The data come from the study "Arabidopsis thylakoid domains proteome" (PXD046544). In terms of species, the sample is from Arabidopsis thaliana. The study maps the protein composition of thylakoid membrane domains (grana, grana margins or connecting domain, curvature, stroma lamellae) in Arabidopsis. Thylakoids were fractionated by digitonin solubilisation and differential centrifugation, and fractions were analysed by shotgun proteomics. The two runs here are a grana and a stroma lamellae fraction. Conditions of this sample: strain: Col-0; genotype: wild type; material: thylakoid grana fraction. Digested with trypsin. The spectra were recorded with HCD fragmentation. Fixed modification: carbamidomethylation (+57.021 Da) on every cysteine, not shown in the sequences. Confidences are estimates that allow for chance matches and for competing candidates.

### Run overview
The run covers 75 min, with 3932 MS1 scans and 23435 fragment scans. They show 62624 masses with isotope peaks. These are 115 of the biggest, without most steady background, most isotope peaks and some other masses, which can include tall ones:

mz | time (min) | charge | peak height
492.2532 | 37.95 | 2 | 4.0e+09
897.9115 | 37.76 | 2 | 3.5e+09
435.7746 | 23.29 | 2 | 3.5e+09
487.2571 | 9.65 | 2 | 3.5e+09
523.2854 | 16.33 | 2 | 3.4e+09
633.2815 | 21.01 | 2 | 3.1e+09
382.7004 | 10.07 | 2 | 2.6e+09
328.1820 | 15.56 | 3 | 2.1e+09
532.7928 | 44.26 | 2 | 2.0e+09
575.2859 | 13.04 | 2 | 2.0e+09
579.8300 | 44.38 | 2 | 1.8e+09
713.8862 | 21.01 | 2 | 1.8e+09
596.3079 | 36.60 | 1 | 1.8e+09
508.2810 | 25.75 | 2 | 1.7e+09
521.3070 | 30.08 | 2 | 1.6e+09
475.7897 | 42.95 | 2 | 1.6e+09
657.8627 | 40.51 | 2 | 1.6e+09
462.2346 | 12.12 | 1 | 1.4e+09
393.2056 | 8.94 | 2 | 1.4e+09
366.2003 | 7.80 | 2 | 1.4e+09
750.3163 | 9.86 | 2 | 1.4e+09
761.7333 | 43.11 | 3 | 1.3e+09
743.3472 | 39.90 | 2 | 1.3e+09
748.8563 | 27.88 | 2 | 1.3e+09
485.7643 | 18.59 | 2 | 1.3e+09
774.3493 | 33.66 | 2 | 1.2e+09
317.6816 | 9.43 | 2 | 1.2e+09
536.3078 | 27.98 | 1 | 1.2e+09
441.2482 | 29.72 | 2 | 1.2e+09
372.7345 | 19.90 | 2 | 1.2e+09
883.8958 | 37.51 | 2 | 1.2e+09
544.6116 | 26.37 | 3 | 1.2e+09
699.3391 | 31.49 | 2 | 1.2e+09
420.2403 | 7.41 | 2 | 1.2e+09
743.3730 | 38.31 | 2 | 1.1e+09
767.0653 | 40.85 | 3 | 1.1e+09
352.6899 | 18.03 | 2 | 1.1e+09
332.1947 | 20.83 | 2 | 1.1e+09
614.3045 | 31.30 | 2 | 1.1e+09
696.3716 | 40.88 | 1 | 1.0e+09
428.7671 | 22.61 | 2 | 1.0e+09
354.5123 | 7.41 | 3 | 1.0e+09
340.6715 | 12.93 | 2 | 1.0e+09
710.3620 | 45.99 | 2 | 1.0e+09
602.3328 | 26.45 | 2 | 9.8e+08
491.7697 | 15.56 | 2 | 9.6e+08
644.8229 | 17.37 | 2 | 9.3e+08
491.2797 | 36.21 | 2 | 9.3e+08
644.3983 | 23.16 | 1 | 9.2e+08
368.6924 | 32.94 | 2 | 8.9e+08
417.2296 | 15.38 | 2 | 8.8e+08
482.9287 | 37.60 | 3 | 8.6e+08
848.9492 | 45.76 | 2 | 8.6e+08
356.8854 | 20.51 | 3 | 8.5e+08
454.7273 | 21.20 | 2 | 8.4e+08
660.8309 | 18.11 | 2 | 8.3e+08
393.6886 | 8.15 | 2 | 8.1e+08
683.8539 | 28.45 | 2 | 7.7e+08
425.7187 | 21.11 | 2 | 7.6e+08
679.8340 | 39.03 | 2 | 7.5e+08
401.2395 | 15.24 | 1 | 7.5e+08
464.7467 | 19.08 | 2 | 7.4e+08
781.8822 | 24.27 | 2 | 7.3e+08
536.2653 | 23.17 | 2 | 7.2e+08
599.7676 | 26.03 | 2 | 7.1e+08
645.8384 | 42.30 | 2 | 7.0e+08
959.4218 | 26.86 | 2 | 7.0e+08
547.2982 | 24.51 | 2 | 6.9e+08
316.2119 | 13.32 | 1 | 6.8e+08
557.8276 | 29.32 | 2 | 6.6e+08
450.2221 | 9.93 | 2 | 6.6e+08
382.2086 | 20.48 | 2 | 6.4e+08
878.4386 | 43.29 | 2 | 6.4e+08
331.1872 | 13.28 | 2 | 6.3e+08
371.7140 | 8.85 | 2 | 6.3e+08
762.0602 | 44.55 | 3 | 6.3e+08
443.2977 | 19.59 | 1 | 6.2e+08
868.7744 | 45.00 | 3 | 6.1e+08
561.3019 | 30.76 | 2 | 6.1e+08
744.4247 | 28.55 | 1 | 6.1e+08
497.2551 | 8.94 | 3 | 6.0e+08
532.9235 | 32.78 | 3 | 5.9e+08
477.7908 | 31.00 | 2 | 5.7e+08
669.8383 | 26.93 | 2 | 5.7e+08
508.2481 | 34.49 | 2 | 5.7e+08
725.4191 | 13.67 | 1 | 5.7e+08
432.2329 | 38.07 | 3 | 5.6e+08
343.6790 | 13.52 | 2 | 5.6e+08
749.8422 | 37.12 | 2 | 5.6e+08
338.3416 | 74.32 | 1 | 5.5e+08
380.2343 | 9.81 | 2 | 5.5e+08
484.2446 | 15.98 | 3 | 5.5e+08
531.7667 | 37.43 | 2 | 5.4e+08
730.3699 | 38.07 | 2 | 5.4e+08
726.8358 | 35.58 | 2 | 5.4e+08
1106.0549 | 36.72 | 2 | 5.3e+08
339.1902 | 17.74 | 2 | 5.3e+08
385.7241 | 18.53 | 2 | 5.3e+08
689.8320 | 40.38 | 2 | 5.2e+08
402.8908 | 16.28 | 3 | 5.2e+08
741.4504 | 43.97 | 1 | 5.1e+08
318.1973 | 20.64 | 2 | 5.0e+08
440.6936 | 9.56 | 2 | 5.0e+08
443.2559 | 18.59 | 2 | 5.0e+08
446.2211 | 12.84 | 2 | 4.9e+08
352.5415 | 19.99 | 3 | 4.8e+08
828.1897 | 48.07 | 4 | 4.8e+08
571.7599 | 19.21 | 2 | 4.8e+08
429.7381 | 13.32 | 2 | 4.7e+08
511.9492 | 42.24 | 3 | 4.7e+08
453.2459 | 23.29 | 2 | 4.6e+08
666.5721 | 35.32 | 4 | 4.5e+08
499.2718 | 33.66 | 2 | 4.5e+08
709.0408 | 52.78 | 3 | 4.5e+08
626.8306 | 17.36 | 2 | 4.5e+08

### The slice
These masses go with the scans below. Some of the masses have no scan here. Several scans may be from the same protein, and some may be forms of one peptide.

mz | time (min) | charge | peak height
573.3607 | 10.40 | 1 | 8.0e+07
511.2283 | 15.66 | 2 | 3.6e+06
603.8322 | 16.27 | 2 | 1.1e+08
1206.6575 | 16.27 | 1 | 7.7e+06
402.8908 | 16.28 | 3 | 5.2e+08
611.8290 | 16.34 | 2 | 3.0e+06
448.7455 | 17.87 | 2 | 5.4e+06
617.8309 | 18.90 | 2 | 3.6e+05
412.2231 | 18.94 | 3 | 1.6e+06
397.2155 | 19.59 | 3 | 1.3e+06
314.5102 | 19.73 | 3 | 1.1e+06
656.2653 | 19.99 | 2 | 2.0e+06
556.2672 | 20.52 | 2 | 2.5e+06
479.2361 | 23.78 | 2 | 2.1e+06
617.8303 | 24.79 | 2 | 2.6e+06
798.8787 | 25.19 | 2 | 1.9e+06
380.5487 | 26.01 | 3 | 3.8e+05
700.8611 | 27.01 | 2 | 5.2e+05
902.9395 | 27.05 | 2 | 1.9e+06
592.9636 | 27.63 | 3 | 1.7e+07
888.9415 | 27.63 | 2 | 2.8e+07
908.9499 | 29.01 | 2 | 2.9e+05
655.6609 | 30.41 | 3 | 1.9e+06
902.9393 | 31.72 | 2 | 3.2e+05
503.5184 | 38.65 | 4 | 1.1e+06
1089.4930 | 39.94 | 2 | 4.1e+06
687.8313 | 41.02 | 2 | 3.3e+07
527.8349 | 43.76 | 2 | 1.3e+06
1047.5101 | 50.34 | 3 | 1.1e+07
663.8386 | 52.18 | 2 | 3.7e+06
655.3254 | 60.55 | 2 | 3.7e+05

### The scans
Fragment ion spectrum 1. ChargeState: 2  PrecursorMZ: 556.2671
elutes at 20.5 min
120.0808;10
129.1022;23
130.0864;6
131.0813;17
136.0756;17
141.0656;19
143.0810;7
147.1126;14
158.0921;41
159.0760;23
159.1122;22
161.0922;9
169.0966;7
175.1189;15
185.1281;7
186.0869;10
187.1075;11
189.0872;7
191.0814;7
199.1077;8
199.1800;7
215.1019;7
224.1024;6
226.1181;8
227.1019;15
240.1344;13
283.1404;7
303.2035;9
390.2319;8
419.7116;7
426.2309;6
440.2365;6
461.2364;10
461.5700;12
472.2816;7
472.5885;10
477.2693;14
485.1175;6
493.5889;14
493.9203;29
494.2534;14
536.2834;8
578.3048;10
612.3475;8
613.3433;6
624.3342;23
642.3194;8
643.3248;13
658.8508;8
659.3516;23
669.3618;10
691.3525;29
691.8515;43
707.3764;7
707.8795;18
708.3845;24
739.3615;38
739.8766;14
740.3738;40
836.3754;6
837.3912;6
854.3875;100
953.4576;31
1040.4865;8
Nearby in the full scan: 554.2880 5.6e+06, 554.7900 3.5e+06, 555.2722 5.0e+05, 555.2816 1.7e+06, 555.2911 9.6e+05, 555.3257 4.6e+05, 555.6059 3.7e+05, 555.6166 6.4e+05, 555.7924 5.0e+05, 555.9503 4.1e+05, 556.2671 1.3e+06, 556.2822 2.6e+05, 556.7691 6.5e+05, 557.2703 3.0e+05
Peak labels: immonium F (120.08) | y1-H2O (129.10) | y1-NH3 (130.09) | a2 (131.08) | b2-H2O (141.07) | y1 (147.11) | b2 (159.08) | b3-H2O (240.13) | y3 (303.20) | y4 (390.23) | y5 (477.27) | y6 (624.33) | y7 (739.36) | y8-H2O (836.38) | y8 (854.39) | y9 (953.46) | y10 (1040.49)
Assignment: ASVDDFSSGVK
Conf.: confident, 99%
Next best: none in contention

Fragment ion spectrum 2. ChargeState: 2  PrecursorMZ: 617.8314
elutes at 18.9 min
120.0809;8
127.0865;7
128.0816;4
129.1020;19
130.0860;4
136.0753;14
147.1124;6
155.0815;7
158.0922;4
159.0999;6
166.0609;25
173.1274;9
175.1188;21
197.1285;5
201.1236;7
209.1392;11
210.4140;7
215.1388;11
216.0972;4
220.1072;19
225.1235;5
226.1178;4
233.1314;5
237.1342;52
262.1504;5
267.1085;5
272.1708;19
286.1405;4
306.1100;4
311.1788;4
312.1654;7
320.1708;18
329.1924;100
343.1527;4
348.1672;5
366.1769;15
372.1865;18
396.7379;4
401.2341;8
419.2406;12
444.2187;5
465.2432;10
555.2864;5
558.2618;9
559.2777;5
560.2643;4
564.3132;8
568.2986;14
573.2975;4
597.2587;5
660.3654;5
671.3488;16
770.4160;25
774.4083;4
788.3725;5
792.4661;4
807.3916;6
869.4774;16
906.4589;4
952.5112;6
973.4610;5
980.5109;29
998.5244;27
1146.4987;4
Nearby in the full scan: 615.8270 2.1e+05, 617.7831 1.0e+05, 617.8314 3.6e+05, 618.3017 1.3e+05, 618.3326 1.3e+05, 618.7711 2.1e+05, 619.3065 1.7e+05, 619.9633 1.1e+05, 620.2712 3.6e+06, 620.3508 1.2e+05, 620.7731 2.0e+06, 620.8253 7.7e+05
Peak labels: int(PG-CO) (127.09) | int(PG) (155.08) | y1-NH3 (158.09) | y1 (175.12) | a2 (209.14) | b2 (237.13) | int(HT[+27.9949]) (267.11) | y3-NH3 (312.17) | y3 (329.19) | b3-H2O (348.17) | b3 (366.18) | y4 (444.22) | b4 (465.24) | y5 (558.26) | b5 (564.31) | y10(2+) (568.30) | y6 (671.35) | y7 (770.42) | b7-NH3 (774.41) | y8 (869.48) | b8 (906.46) | y9-H2O (980.51) | y9 (998.52)
Assignment: VHT[+27.9949]VVLNDPGR
Conf.: probable, 90%
Next best: none in contention

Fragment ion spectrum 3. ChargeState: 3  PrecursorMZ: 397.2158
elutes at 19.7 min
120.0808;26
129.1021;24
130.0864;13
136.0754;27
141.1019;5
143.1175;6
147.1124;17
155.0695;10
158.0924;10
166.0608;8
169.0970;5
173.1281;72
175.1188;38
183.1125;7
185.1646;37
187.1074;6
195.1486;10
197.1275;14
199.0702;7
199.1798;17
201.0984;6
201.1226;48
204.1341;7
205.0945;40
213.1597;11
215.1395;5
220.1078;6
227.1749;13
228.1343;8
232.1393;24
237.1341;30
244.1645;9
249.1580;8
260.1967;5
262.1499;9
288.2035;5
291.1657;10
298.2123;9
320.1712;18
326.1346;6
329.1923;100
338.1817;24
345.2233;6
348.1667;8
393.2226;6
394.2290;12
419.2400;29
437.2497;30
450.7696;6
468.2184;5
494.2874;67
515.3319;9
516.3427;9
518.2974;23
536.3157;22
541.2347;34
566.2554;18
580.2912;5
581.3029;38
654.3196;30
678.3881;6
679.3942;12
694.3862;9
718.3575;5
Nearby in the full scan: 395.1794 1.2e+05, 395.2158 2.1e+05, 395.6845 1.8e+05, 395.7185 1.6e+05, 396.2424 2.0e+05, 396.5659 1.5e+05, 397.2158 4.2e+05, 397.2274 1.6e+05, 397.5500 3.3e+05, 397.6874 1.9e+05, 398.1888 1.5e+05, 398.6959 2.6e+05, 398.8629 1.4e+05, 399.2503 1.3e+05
Relative to scan 2, the neutral mass is about 45.02 Da lighter. Shared peaks include that scan's b2, y1 and y3.
Peak labels: y1-NH3 (158.09) | y1 (175.12) | y2 (232.14) | b2 (237.13) | b3-H2O (320.17) | int(LN[-17.0265]D) (326.13) | y3 (329.19) | b3 (338.18) | b4-H2O (419.24) | b4 (437.25) | b5 (536.32) | y5 (541.23) | y6 (654.32)
Assignment: VHTVVLN[-17.0265]DPGR
Conf.: likely, 75%
Next best: none in contention

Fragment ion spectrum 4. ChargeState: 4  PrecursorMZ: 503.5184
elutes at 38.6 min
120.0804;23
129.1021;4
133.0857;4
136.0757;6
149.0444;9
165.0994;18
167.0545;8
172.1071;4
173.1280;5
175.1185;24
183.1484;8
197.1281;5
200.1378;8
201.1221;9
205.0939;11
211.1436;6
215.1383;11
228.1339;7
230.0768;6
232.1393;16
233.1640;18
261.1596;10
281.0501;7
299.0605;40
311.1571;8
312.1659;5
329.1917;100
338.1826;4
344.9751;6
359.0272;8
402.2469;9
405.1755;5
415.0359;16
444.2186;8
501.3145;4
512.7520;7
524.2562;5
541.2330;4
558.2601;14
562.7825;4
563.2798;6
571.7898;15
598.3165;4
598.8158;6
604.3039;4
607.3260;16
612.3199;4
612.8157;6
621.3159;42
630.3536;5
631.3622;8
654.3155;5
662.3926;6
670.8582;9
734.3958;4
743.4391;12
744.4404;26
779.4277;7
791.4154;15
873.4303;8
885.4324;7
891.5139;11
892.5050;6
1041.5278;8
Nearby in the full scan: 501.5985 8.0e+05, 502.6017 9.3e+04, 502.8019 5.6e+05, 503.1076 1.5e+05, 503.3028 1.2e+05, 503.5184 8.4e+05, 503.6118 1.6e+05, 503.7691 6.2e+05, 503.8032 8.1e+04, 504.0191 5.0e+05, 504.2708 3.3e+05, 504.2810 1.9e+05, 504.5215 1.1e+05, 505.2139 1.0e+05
Against scan 2, this peptide measures about 776.40 Da heavier. The peaks in common include scan 2's y1, y3, y4 and y5.
Peak labels: immonium Y (136.08) | y3(2+) (165.10) | int(TV-CO) (173.13) | y1 (175.12) | int(LP-CO) (183.15) | int(LN-CO) (200.14) | int(TV) (201.12) | int(LP) (211.14) | int(LN) (228.13) | int(ND) (230.08) | y2 (232.14) | y3-NH3 (312.17) | y3 (329.19) | int(VHT) (338.18) | y4 (444.22) | b8-NH3(2+) (512.75) | y5-NH3 (541.23) | y5 (558.26) | b9-H2O(2+) (562.78) | b9-NH3(2+) (563.28) | b9(2+) (571.79) | b10-H2O(2+) (612.32) | y6-NH3 (654.32) | b11(2+) (670.86) | b8 (1041.53)
Assignment: GLPW[+31.9898]YRVHTVVLNDPGR
Conf.: likely, 80%
Next best: none in contention

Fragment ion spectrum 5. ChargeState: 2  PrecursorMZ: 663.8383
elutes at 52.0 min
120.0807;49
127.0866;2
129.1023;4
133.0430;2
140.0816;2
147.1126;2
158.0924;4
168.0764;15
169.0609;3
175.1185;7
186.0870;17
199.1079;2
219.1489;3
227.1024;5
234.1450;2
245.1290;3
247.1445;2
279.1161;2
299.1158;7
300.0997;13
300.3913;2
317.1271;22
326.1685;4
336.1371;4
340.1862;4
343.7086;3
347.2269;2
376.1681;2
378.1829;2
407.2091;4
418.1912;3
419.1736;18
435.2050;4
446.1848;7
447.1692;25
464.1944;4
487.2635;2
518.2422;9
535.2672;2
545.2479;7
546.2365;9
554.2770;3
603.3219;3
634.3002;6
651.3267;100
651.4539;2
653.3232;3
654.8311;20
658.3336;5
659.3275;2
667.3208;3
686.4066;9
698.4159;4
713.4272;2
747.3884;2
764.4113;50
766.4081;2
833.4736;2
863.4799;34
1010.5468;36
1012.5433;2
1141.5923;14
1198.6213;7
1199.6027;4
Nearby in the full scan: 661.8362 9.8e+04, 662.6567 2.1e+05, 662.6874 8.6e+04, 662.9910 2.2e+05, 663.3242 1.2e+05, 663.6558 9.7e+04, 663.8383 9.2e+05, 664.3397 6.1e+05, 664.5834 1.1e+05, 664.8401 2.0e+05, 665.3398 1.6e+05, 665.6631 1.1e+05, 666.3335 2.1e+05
Peak labels: immonium F (120.08) | a2 (158.09) | b2-H2O (168.08) | b2-NH3 (169.06) | y1 (175.12) | b2 (186.09) | int(FV-CO) (219.15) | int(PF) (245.13) | int(FV) (247.14) | int(MF) (279.12) | b3-H2O (299.12) | b3-NH3 (300.10) | b3 (317.13) | y5(2+) (326.17) | int(GMF) (336.14) | int(PFM) (376.17) | int(MFV) (378.18) | y3 (407.21) | int(GMFV) (435.21) | b4-H2O (446.18) | b4-NH3 (447.17) | b4 (464.19) | b5-H2O (545.25) | b5-NH3 (546.24) | y4 (554.28) | y5-NH3 (634.30) | y5 (651.33) | precursor-H2O(2+) (654.83) | b6-H2O (658.33) | b6-NH3 (659.33) | y6-NH3 (747.39) | y6 (764.41) | y7 (863.48) | y8 (1010.55) | y9 (1141.59)
Assignment: QGMFVIPFMTR
Conf.: confident, 99%
Next best: none in contention

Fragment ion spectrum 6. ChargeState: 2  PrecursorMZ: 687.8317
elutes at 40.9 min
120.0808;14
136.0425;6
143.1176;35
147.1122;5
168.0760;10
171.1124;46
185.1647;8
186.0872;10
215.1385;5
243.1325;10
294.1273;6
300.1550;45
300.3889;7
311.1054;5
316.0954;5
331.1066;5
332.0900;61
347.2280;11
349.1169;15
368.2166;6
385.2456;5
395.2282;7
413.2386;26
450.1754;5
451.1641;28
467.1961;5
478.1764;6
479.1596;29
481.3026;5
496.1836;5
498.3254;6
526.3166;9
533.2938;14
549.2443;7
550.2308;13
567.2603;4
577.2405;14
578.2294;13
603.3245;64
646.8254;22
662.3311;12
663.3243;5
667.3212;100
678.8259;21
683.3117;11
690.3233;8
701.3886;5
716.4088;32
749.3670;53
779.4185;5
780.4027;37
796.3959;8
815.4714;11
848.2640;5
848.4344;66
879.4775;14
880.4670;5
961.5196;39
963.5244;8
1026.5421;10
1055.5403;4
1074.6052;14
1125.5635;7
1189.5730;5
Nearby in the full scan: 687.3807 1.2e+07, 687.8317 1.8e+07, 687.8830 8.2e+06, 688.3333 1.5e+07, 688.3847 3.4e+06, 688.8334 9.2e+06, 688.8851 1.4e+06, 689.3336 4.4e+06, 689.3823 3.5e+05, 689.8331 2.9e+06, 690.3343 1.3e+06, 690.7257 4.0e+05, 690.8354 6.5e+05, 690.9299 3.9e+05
Peak labels: immonium F (120.08) | b2-H2O (168.08) | b2 (186.09) | b3-H2O (331.11) | b3-NH3 (332.09) | b3 (349.12) | int(GM[+31.9898]FV) (467.20) | b4-H2O (478.18) | b4-NH3 (479.16) | b4 (496.18) | b5-H2O (577.24) | b5-NH3 (578.23) | y5-CH4SO (603.32) | y5 (667.32) | precursor-H2O(2+) (678.83) | b6-H2O (690.32) | y6-CH4SO (716.41) | y6 (780.40) | y7-CH4SO (815.47) | y7 (879.48) | y8 (1026.54) | y9 (1189.57)
Assignment: QGM[+31.9898]FVIPFM[+15.9949]TR
Conf.: probable, 85%
Next best: none in contention

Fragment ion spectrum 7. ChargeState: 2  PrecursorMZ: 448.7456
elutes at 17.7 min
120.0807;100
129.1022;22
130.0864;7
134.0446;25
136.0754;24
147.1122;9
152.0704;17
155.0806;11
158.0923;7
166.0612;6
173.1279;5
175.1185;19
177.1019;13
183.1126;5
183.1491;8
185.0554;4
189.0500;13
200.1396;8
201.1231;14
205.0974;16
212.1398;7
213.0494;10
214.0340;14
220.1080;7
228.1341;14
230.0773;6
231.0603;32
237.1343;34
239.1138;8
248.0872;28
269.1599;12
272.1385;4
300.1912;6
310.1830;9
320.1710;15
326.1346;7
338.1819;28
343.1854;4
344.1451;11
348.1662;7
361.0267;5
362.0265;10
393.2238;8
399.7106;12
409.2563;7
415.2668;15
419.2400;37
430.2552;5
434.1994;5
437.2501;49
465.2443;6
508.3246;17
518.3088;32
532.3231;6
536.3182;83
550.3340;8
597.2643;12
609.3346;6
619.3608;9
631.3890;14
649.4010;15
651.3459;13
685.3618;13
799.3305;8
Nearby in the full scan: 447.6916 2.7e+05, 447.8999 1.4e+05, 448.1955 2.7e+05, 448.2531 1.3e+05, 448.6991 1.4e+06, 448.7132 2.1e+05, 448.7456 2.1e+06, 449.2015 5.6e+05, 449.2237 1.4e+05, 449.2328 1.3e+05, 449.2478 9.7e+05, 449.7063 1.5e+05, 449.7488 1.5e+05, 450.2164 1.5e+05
Peak labels: y1 (134.04) | int(TV-CO) (173.13) | int(TV-H2O) (183.11) | int(LN-CO) (200.14) | int(TV) (201.12) | int(LN) (228.13) | y2-H2O (230.08) | y2-NH3 (231.06) | b2 (237.13) | int(HT) (239.11) | y2 (248.09) | int(TVV) (300.19) | a3 (310.18) | b3-H2O (320.17) | b3 (338.18) | y3-NH3 (344.15) | a4 (409.26) | b4-H2O (419.24) | b4 (437.25) | a5 (508.32) | b5-H2O (518.31) | b5 (536.32) | b6-H2O (631.39) | b6 (649.40)
Assignment: VHTVVLND
Conf.: confident, 99%
Next best: none in contention

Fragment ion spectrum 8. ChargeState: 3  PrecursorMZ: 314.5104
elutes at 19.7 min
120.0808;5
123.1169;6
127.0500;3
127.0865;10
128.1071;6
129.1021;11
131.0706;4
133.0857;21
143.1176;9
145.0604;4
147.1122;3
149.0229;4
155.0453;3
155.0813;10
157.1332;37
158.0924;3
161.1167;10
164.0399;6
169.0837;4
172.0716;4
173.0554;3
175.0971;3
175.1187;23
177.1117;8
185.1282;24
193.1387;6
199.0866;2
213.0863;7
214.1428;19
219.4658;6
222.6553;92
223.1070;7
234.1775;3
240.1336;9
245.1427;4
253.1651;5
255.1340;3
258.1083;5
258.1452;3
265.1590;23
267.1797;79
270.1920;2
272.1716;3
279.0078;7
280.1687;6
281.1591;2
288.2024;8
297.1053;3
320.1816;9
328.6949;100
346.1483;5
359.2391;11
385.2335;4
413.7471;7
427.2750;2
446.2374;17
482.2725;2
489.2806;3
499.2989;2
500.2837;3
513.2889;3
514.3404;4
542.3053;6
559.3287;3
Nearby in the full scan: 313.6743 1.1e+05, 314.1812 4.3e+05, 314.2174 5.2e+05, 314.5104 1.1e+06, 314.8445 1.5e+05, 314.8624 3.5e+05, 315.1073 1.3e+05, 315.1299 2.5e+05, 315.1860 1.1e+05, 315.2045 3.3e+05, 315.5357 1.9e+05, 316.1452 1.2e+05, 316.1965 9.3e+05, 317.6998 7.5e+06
Peak labels: a2 (145.06) | b2-H2O (155.05) | y1-NH3 (158.09) | b2 (173.06) | y1 (175.12) | int(PD) (213.09) | y3-NH3(2+) (214.14) | y5(3+) (219.47) | y3(2+) (222.66) | a3 (258.15) | int(LR) (270.19) | y4(2+) (280.17) | y5-NH3(2+) (320.18) | y5(2+) (328.69) | y6(2+) (385.23) | y7(2+) (413.75) | y3-NH3 (427.28) | int(PDLR) (482.27) | y4-NH3 (542.31) | y4 (559.33)
Assignment: DGIPDLRR
Conf.: confident, 99%
Next best: none in contention

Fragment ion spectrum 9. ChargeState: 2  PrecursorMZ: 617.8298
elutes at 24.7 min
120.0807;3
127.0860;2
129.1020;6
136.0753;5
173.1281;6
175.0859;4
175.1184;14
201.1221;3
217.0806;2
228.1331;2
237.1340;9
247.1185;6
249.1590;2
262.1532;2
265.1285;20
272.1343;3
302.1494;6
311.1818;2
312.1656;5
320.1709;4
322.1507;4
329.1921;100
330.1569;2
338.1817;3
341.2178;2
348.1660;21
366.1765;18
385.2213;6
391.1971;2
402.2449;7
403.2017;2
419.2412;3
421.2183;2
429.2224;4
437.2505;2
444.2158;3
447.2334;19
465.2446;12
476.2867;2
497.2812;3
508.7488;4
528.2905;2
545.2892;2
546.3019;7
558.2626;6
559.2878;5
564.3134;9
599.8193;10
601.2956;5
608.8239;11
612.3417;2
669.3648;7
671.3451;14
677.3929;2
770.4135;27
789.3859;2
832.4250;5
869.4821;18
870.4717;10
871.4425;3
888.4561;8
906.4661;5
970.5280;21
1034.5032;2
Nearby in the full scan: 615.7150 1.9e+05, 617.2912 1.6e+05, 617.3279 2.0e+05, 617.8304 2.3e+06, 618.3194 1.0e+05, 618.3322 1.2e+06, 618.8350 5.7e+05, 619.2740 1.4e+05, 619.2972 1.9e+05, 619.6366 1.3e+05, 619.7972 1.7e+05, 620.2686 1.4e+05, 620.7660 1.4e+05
Same precursor as scan 2, but 6 min later. A modification may sit on another residue here, which would move the fragments between the two sites. Recurring here: that scan's b8, y1, y3, y4, y5, y6, y7 and y8.
Peak labels: int(TV-CO) (173.13) | y1 (175.12) | int(TV) (201.12) | int(LN) (228.13) | a2 (237.13) | b2-H2O (247.12) | b2 (265.13) | y3-H2O (311.18) | y3-NH3 (312.17) | y3 (329.19) | a3 (338.18) | b3-H2O (348.17) | b3 (366.18) | a4 (437.25) | y4 (444.22) | b4-H2O (447.23) | b4 (465.24) | y10-H2O(2+) (545.29) | b5-H2O (546.30) | y5 (558.26) | b5 (564.31) | precursor-H2O(2+) (608.82) | y6 (671.35) | b6 (677.39) | y7 (770.41) | y8 (869.48) | b8-H2O (888.46) | b8 (906.47) | y9 (970.53)
Assignment: [+27.9949]-VHTVVLNDPGR
Conf.: probable, 90%
Next best: none in contention

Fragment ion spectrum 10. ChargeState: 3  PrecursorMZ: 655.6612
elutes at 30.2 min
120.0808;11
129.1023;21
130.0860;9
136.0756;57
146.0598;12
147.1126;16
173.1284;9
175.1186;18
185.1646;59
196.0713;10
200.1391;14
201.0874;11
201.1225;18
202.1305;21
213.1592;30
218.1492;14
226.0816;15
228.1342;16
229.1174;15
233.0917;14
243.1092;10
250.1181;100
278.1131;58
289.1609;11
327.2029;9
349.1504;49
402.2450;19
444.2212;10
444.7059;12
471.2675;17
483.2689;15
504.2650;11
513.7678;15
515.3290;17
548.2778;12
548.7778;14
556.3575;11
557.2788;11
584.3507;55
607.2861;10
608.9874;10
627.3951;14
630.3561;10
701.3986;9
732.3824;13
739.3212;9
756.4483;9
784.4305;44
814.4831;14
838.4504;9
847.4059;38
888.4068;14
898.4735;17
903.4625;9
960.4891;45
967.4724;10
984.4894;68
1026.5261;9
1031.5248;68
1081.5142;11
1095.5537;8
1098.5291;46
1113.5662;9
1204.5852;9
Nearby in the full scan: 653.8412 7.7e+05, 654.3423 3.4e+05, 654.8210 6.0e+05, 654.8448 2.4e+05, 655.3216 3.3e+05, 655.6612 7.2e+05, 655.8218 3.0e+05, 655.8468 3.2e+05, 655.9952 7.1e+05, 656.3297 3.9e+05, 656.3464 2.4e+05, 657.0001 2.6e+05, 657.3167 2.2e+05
Peak labels: b2-NH3(2+) (120.08) | y1-H2O (129.10) | y1-NH3 (130.09) | y1 (147.11) | b5 (471.27) | b10(2+) (513.77) | b11-H2O(2+) (548.28) | b11-NH3(2+) (548.78) | a6 (556.36) | b11(2+) (557.28) | b6 (584.35) | y6 (739.32) | b8 (784.43) | b9 (898.47) | b10 (1026.53) | b11-H2O (1095.55) | b11 (1113.57)
Assignment: RVSAGLAENQSLSEAW[+31.9898]SK
Conf.: unlikely, 35%
Next best: none in contention

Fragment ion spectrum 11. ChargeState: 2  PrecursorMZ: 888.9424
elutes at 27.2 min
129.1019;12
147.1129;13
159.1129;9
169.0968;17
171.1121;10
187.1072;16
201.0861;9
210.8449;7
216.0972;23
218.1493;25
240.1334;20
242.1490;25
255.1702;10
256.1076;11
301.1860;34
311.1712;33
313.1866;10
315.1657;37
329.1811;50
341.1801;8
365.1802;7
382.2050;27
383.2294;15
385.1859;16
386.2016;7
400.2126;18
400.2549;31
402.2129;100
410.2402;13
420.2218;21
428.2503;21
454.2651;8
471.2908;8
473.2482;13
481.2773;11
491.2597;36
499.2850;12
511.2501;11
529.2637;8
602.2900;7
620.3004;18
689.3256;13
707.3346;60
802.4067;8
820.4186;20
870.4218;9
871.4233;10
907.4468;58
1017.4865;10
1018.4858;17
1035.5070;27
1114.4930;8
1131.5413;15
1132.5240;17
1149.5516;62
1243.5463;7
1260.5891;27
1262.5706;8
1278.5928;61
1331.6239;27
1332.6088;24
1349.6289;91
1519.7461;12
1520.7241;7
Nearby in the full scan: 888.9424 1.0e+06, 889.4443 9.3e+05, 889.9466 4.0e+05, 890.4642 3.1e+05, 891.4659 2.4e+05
Peak labels: y1-H2O (129.10) | y1 (147.11) | a2 (159.11) | b2-H2O (169.10) | int(GL) (171.11) | b2 (187.11) | int(AE) (201.09) | int(QS) (216.10) | b3-H2O (240.13) | int(AGL) (242.15) | int(QSL-H2O) (311.17) | int(AGLA) (313.19) | b4 (315.17) | int(QSL) (329.18) | a5 (400.25) | y3-H2O (402.21) | b5-H2O (410.24) | y3 (420.22) | b5 (428.25) | a6 (471.29) | y4-H2O (473.25) | b6-H2O (481.28) | y4 (491.26) | b6 (499.29) | y5-H2O (602.29) | y5 (620.30) | y6-H2O (689.33) | y6 (707.33) | y7-H2O (802.41) | y7 (820.42) | b9 (870.42) | b9 isotope (871.42) | y8 (907.45) | y9-NH3 (1018.49) | y9 (1035.51) | y10-H2O (1131.54) | y10-NH3 (1132.52) | y10 (1149.55) | y11-H2O (1260.59) | y11 (1278.59) | y12-H2O (1331.62) | y12-NH3 (1332.61) | y12 (1349.63) | y14 (1519.75)
Assignment: VSAGLAENQSLSEAWSK
Conf.: confident, 99%
Next best: none in contention

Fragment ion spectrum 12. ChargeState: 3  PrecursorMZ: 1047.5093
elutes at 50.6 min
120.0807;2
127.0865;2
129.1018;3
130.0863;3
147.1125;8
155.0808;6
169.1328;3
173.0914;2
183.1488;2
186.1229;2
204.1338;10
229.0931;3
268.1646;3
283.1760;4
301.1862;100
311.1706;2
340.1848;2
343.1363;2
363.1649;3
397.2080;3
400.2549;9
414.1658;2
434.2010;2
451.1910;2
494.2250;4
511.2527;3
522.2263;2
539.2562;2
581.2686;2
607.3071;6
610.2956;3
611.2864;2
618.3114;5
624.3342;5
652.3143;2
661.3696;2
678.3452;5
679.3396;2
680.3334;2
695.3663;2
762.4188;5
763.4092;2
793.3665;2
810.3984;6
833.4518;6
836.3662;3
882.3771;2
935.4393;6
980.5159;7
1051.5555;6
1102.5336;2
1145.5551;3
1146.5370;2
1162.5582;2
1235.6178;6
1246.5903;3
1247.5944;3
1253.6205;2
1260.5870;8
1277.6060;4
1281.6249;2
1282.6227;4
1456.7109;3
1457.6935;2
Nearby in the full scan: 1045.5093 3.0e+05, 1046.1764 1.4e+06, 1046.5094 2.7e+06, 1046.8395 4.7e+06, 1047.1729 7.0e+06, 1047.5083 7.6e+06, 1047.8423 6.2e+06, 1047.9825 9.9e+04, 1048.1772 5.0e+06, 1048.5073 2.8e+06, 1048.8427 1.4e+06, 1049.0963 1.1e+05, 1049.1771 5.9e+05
Peak labels: no assignments
Assignment: unknown

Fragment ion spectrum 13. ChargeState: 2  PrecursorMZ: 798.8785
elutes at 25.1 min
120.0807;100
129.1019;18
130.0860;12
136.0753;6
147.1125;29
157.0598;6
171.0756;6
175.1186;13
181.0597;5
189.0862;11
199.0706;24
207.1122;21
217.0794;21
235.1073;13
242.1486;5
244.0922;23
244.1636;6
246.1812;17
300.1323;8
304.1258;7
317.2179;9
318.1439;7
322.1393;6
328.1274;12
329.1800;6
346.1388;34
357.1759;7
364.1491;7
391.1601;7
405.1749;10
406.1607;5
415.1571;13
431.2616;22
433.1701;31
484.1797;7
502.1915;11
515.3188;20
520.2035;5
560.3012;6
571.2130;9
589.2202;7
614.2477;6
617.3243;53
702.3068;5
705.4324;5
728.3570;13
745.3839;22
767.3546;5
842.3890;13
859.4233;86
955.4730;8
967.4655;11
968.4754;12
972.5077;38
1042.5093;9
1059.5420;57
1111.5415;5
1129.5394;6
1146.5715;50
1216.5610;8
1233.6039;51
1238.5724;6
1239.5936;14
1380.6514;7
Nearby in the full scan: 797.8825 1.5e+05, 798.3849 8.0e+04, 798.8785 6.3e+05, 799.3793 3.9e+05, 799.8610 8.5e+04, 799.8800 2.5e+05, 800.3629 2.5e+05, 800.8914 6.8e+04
Peak labels: immonium F (120.08) | y1-H2O (129.10) | y1-NH3 (130.09) | y1 (147.11) | a2 (189.09) | b2-H2O (199.07) | int(SF-CO) (207.11) | b2 (217.08) | int(SF) (235.11) | int(EN) (244.09) | y2 (246.18) | int(SFS-H2O) (304.13) | y3 (317.22) | int(SFS) (322.14) | b3-H2O (346.14) | b3 (364.15) | y4 (431.26) | b4-H2O (433.17) | b5-H2O (520.20) | y5 (560.30) | y6 (617.32) | y7-NH3 (728.36) | y7 (745.38) | y8-NH3 (842.39) | y8 (859.42) | y9-NH3 (955.47) | y9 (972.51) | y10-NH3 (1042.51) | y10 (1059.54) | y11-NH3 (1129.54) | y11 (1146.57) | y12 (1233.60)
Assignment: ESFSSSLNQGENAVK
Conf.: confident, 99%
Next best: none in contention

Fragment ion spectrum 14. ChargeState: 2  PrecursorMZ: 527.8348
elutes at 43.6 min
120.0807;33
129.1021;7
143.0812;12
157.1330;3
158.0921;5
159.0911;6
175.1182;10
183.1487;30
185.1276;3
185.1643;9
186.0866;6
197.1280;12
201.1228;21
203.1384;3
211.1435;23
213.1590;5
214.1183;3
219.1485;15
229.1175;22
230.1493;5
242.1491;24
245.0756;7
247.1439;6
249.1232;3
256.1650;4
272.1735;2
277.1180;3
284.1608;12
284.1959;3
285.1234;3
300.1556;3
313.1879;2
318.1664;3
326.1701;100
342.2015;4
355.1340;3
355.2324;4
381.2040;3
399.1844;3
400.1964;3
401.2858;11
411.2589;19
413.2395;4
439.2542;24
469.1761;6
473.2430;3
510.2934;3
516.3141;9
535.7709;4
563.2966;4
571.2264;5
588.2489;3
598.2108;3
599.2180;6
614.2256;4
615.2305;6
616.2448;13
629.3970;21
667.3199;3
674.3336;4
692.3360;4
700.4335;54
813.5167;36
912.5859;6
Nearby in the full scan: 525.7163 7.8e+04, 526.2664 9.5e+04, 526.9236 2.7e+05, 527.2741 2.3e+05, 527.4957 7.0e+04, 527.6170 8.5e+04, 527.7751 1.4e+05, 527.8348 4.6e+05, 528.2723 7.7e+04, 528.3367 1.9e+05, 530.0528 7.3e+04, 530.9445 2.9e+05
Peak labels: b2 (143.08) | y1-NH3 (158.09) | y1 (175.12) | b3 (242.15) | int(AVI) (284.20) | int(AID) (300.16) | int(IDL) (342.20) | b4 (355.23) | y3 (401.29) | int(IAID) (413.24) | y4 (516.31) | y5 (629.40) | y6 (700.43) | y7 (813.52) | y8 (912.59)
Assignment: AAVIAIDLLR
Conf.: confident, 99%
Next best: none in contention

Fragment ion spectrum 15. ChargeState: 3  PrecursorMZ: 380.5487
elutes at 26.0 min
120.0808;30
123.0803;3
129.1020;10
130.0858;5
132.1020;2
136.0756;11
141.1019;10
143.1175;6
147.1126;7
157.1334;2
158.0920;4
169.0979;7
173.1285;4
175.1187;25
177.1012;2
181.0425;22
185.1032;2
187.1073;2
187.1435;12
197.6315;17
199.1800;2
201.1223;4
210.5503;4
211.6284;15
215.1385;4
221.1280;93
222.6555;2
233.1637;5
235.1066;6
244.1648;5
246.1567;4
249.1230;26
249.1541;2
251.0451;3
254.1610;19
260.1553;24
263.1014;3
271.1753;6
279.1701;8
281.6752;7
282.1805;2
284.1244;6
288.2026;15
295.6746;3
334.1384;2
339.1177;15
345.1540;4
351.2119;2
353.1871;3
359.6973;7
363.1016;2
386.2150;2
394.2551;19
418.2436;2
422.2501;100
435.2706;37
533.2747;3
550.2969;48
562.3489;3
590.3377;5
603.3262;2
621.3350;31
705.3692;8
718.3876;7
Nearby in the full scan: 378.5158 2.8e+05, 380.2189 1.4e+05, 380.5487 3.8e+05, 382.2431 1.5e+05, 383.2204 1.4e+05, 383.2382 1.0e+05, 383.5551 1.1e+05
Peak labels: immonium F (120.08) | int(PA-CO) (141.10) | y1-NH3 (158.09) | int(PA) (169.10) | y1 (175.12) | b4(2+) (211.63) | int(DF-CO) (235.11) | b2 (254.16) | b5(2+) (260.16) | int(DF) (263.10) | y2-NH3 (271.18) | int(PAD) (284.12) | y2 (288.20) | b6(2+) (295.67) | int(ADF) (334.14) | b3 (351.21) | b7(2+) (353.19) | y6(2+) (359.70) | y7-H2O(2+) (386.22) | a4 (394.26) | y3-NH3 (418.24) | b4 (422.25) | y3 (435.27) | y4-NH3 (533.27) | y4 (550.30) | a6 (562.35) | b6 (590.34) | y5-H2O (603.33) | y5 (621.34) | b7 (705.37) | y6 (718.39)
Assignment: PRPAPADFLR
Conf.: confident, 99%
Next best: none in contention

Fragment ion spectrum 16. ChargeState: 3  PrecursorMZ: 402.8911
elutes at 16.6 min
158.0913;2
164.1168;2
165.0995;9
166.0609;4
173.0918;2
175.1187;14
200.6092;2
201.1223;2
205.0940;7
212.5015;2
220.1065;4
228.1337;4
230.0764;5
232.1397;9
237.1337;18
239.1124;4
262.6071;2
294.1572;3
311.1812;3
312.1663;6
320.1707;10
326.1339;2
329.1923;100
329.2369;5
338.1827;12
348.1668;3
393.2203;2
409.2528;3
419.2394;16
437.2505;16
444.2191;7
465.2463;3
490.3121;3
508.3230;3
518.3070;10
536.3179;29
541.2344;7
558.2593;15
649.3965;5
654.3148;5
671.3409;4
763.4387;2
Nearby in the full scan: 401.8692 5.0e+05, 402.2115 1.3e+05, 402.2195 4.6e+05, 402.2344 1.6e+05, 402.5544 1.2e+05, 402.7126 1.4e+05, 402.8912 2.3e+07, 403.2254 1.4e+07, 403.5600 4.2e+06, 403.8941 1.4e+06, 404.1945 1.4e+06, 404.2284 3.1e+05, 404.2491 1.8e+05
Against scan 9, the neutral mass is about 27.99 Da lighter. The peaks in common include that scan's y1, y3, y4, y5 and y6. Moved by the same mass: scan 9's b2 to 237.13, b3 to 338.18, b4 to 437.25, b5 to 536.32, b6 to 649.40.
Peak labels: y1-NH3 (158.09) | y3(2+) (165.10) | y1 (175.12) | int(TV) (201.12) | int(LN) (228.13) | int(ND) (230.08) | y2 (232.14) | b2 (237.13) | int(HT) (239.11) | y3-H2O (311.18) | y3-NH3 (312.17) | b3-H2O (320.17) | y3 (329.19) | b3 (338.18) | a4 (409.25) | b4-H2O (419.24) | b4 (437.25) | y4 (444.22) | a5 (508.32) | b5-H2O (518.31) | b5 (536.32) | y5-NH3 (541.23) | y5 (558.26) | b6 (649.40) | y6-NH3 (654.31) | y6 (671.34) | b7 (763.44)
Assignment: VHTVVLNDPGR
Conf.: confident, 99%
Next best: none in contention

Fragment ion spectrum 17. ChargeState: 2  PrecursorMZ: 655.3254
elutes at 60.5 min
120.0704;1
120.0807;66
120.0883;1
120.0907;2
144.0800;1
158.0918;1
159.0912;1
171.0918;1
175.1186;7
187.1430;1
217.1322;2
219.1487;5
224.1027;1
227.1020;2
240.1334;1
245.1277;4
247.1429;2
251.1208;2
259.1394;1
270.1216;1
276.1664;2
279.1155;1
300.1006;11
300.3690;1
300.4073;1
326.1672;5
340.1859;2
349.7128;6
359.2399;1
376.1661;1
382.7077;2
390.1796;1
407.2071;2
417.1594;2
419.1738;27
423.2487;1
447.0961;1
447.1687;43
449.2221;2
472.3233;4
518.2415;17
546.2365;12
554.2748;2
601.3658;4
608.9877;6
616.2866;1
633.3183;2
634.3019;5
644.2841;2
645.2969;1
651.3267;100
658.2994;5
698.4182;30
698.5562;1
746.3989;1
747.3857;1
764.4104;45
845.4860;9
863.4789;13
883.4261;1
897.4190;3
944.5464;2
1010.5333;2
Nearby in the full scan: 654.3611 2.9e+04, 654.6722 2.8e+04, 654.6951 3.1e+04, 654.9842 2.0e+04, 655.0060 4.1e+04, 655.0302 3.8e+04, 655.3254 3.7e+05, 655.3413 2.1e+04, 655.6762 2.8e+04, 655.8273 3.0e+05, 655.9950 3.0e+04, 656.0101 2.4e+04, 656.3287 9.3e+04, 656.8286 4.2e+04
Relative to scan 5, the neutral mass is about 17.03 Da lighter. Shared peaks include scan 5's y1, y3, y4, y5, y5(2+), y6 and y7. Moved by the same mass: that scan's b3 to 300.10, b4 to 447.17.
Peak labels: immonium F (120.08) | y1-NH3 (158.09) | y1 (175.12) | int(PF-CO) (217.13) | int(FV-CO) (219.15) | int(PF) (245.13) | int(FV) (247.14) | int(MF-CO) (251.12) | y2-NH3 (259.14) | y2 (276.17) | int(MF) (279.12) | b3 (300.10) | y5(2+) (326.17) | int(PFM) (376.17) | y6(2+) (382.71) | y3-NH3 (390.18) | y3 (407.21) | a4 (419.17) | b4 (447.17) | a5 (518.24) | b5 (546.24) | y4 (554.27) | y5-H2O (633.32) | y5-NH3 (634.30) | y5 (651.33) | y6-H2O (746.40) | y6-NH3 (747.39) | y6 (764.41) | y7 (863.48)
Assignment: [-17.0265]-QGMFVIPFMTR
Conf.: confident, 99%
Next best: none in contention

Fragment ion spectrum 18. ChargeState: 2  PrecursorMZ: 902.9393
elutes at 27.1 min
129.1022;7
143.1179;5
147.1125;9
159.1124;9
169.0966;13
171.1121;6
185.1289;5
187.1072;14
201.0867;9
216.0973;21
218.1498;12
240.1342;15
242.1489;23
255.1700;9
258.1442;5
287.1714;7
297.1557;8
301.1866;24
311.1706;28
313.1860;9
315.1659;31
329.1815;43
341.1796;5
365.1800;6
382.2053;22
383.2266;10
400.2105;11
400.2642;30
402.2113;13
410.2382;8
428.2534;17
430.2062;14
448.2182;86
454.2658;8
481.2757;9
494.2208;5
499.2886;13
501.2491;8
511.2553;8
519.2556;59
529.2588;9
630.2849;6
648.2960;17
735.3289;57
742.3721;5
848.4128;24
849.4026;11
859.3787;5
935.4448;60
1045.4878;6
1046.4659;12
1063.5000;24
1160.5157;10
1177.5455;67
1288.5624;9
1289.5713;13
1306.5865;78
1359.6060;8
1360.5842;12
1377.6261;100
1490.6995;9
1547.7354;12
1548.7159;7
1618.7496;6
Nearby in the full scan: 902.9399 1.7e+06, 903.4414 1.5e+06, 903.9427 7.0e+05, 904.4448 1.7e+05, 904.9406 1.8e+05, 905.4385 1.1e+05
Against scan 11, this peptide measures about 27.99 Da heavier. The peaks in common include that scan's b2, b4, b5, b6 and y1. Shifted by that mass: scan 11's y3 to 448.22, y4 to 519.26, y5 to 648.30, y6 to 735.33, y7 to 848.41.
Peak labels: y1-H2O (129.10) | int(GL-CO) (143.12) | y1 (147.11) | a2 (159.11) | b2-H2O (169.10) | int(GL) (171.11) | int(LA) (185.13) | b2 (187.11) | int(AE) (201.09) | int(QS) (216.10) | b3-H2O (240.13) | int(AGL) (242.15) | b3 (258.14) | a4 (287.17) | b4-H2O (297.16) | int(QSL-H2O) (311.17) | int(AGLA) (313.19) | b4 (315.17) | int(QSL) (329.18) | b5-H2O (410.24) | b5 (428.25) | y3-H2O (430.21) | y3 (448.22) | b6-H2O (481.28) | b6 (499.29) | y4-H2O (501.25) | y4 (519.26) | y5-H2O (630.28) | y5 (648.30) | y6 (735.33) | b8 (742.37) | y7 (848.41) | y8 (935.44) | y9-H2O (1045.49) | y9 (1063.50) | y10-NH3 (1160.52) | y10 (1177.55) | y11-NH3 (1289.57) | y11 (1306.59) | y12-H2O (1359.61) | y12 (1377.63) | y13 (1490.70) | y14 (1547.74)
Assignment: VSAGLAENQSLSEAWS[+27.9949]K
Conf.: probable, 90%
Next best: none in contention

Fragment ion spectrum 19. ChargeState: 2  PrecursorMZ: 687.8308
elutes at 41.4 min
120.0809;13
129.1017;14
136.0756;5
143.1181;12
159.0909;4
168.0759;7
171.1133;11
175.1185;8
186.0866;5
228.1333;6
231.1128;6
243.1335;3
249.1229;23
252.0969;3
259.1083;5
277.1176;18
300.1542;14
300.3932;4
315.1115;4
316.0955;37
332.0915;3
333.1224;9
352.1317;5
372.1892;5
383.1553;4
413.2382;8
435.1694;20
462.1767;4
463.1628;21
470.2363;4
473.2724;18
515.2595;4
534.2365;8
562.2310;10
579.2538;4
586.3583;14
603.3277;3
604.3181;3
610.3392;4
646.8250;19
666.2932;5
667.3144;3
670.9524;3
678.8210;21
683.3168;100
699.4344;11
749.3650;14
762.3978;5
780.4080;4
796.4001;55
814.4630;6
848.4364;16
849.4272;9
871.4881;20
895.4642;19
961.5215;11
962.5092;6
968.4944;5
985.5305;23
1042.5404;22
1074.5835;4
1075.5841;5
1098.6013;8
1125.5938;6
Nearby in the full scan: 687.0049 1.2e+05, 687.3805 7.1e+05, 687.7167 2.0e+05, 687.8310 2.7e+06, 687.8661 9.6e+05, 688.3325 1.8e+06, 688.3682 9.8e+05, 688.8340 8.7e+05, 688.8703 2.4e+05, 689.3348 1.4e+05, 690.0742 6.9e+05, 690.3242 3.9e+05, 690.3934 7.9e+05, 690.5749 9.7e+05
Peak labels: immonium F (120.08) | b2-H2O (168.08) | y1 (175.12) | b2 (186.09) | b3-H2O (315.11) | b3-NH3 (316.10) | b3 (333.12) | int(GM[+15.9949]F) (352.13) | b4-H2O (462.18) | b4-NH3 (463.16) | b5-CH4SO (515.26) | b5-NH3 (562.23) | b5 (579.25) | y5-NH3 (666.29) | precursor-H2O(2+) (678.82) | y5 (683.32) | y6 (796.40) | y7 (895.46) | y8 (1042.54)
Assignment: QGM[+15.9949]FVIPFM[+31.9898]TR
Conf.: probable, 90%
Next best: none in contention

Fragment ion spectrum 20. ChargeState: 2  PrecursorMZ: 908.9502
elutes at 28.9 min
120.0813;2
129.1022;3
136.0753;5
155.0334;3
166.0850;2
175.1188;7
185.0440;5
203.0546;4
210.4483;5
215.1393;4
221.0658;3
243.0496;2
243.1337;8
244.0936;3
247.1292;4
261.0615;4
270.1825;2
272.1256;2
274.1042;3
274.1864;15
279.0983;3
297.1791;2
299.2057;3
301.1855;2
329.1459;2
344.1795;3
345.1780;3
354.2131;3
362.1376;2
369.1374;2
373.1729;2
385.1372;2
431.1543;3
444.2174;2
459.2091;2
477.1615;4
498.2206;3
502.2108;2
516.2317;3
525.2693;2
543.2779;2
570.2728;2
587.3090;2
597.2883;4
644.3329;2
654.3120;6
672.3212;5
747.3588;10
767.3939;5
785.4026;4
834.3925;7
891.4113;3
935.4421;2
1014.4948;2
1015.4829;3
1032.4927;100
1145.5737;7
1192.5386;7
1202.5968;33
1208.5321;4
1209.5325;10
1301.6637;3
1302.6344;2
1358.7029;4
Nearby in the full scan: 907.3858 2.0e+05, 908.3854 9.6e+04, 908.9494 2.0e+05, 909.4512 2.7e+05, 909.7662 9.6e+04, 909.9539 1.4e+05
Peak labels: y1 (175.12) | a2 (215.14) | b2 (243.13) | int(VGL) (270.18) | int(N[+0.9840]GV) (272.13) | int(TN[+0.9840]G) (274.10) | y2 (274.19) | int(N[+0.9840]GVG) (329.15) | b3 (344.18) | int(TN[+0.9840]GV) (373.17) | b4 (459.21) | b5-H2O (498.22) | b5 (516.23) | b6-H2O (597.29) | b7-H2O (654.31) | b7 (672.32) | y7 (747.36) | b8-H2O (767.39) | b8 (785.40) | y8 (834.39) | y9 (935.44) | y10-H2O (1014.49) | y10 (1032.49) | y11 (1145.57) | y12 (1202.60) | y13 (1301.66) | y14 (1358.70)
Assignment: LETN[+0.9840]GVGLPTSPSSSDVR
Conf.: confident, 99%
Next best: none in contention

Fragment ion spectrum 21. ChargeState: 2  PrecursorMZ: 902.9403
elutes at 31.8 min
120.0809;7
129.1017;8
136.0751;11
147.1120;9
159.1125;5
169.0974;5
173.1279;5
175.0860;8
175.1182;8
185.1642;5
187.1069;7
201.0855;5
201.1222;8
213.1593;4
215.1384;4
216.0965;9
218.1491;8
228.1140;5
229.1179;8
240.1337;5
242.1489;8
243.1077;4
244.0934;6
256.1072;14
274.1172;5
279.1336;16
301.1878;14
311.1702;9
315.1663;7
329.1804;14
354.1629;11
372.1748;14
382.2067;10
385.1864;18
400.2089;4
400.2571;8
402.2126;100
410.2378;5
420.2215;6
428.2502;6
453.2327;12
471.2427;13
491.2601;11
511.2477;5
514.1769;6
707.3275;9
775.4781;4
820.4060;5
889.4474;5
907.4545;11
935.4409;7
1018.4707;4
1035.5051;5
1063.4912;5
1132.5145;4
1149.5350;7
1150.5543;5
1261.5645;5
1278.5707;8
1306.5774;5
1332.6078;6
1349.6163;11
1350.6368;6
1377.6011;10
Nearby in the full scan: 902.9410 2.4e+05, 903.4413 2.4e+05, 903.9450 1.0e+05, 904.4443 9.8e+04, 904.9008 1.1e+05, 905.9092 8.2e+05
Peak labels: no assignments
Assignment: no confident match

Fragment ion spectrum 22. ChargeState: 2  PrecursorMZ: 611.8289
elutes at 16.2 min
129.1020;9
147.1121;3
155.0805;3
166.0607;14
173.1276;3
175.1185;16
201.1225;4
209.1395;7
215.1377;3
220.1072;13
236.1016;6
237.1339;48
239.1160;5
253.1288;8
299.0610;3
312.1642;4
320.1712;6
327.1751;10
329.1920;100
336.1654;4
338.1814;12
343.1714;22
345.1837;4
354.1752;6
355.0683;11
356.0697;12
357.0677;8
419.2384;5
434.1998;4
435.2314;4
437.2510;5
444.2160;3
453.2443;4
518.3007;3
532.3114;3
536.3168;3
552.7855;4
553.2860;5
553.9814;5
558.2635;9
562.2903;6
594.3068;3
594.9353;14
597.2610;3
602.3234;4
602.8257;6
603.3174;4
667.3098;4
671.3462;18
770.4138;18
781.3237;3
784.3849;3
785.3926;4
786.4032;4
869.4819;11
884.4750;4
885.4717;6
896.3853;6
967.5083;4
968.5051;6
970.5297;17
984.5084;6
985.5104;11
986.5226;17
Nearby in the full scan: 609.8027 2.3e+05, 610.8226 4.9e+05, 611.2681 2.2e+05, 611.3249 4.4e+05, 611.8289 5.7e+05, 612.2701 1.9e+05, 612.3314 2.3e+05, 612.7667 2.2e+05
Peak labels: no assignments
Assignment: not identified

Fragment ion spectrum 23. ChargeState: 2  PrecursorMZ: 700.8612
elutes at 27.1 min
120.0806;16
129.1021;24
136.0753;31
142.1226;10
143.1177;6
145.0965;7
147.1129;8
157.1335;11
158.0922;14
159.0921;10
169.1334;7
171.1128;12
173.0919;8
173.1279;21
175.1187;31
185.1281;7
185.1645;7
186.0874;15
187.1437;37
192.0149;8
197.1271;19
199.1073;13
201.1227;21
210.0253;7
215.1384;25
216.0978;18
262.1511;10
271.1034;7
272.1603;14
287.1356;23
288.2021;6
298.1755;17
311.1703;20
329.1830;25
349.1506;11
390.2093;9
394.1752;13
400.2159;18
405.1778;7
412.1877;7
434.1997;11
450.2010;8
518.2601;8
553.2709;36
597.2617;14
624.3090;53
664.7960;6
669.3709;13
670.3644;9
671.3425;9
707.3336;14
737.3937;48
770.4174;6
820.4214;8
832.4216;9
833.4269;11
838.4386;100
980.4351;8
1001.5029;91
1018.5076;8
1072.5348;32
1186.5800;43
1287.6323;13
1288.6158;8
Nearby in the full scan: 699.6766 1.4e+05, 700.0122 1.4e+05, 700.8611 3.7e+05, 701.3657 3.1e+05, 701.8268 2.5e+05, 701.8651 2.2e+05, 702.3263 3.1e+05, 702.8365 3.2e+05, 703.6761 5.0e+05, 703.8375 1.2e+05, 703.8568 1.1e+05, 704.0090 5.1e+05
Peak labels: immonium Y (136.08) | int(LA-CO) (157.13) | y1-NH3 (158.09) | y1 (175.12) | int(LA) (185.13) | int(NA) (186.09) | a2 (187.14) | b2-H2O (197.13) | b2 (215.14) | int(TN) (216.10) | y2 (262.15) | int(TNA) (287.14) | b3-H2O (311.17) | b3 (329.18) | int(NAY) (349.15) | y3 (390.21) | b4 (400.22) | int(TNAY) (450.20) | y4 (553.27) | y5 (624.31) | y6 (737.39) | y7-H2O (820.42) | y7 (838.44) | y8 (1001.50) | y9 (1072.53) | y10 (1186.58) | y11 (1287.63)
Assignment: ITNAYTLAYQSR
Conf.: confident, 99%
Next best: none in contention

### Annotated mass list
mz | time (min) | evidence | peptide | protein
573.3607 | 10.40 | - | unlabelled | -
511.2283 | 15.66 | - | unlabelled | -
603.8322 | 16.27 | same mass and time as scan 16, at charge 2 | VHTVVLNDPGR | psbB
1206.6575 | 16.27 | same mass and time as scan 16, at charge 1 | VHTVVLNDPGR | psbB
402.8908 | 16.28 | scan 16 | VHTVVLNDPGR | psbB
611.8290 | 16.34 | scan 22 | unlabelled | -
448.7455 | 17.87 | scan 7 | VHTVVLND | psbB
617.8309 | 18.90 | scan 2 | VHT[+27.9949]VVLNDPGR | psbB
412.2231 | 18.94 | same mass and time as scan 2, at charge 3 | VHT[+27.9949]VVLNDPGR | psbB
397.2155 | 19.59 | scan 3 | VHTVVLN[-17.0265]DPGR (uncertain) | psbB, if the peptide is right
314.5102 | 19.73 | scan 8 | DGIPDLRR | hypothetical protein (A0A7G2ESL0)
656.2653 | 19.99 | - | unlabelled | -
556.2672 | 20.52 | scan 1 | ASVDDFSSGVK | hypothetical protein (A0A7G2ESL0)
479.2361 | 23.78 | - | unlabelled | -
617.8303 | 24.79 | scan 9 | [+27.9949]-VHTVVLNDPGR | psbB
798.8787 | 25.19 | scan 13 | ESFSSSLNQGENAVK | hypothetical protein (A0A7G2ESL0)
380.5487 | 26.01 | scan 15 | PRPAPADFLR | HCF244
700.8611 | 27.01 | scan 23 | ITNAYTLAYQSR | FC2
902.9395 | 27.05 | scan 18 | VSAGLAENQSLSEAWS[+27.9949]K | a variant or close relative of psbB
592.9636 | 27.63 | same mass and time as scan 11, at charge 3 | VSAGLAENQSLSEAWSK | a variant or close relative of psbB
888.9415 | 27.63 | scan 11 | VSAGLAENQSLSEAWSK | a variant or close relative of psbB
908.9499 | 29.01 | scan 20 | LETN[+0.9840]GVGLPTSPSSSDVR | hypothetical protein (A0A7G2ESL0)
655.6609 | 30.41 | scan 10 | RVSAGLAENQSLSEAW[+31.9898]SK (only a guess) | a variant or close relative of psbB, if the peptide is right
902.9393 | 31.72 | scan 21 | unlabelled | -
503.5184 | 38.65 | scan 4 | GLPW[+31.9898]YRVHTVVLNDPGR (uncertain) | psbB, if the peptide is right
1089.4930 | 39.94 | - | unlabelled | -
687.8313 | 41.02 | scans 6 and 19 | QGM[+15.9949]FVIPFM[+31.9898]TR | psbB
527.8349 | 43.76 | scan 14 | AAVIAIDLLR | hypothetical protein (A0A7G2ESL0)
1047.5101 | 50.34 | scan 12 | unlabelled | -
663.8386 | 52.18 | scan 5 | QGMFVIPFMTR | psbB
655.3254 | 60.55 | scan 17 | [-17.0265]-QGMFVIPFMTR | psbB

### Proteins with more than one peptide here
- Scans 1, 8, 13, 14 and 20: 5 peptides of hypothetical protein (AT9943_LOCUS14067, A0A7G2ESL0). These scans cover residues 169-194, 251-260, 394-401 and 593-610 of its 717 residues.
- Scans 2, 5, 6, 7, 9, 11, 16, 17, 18 and 19: 4 peptides of Photosystem II CP47 reaction center protein (psbB, P56777) or of its close relatives. Scans 3, 4 and 10 may belong here too.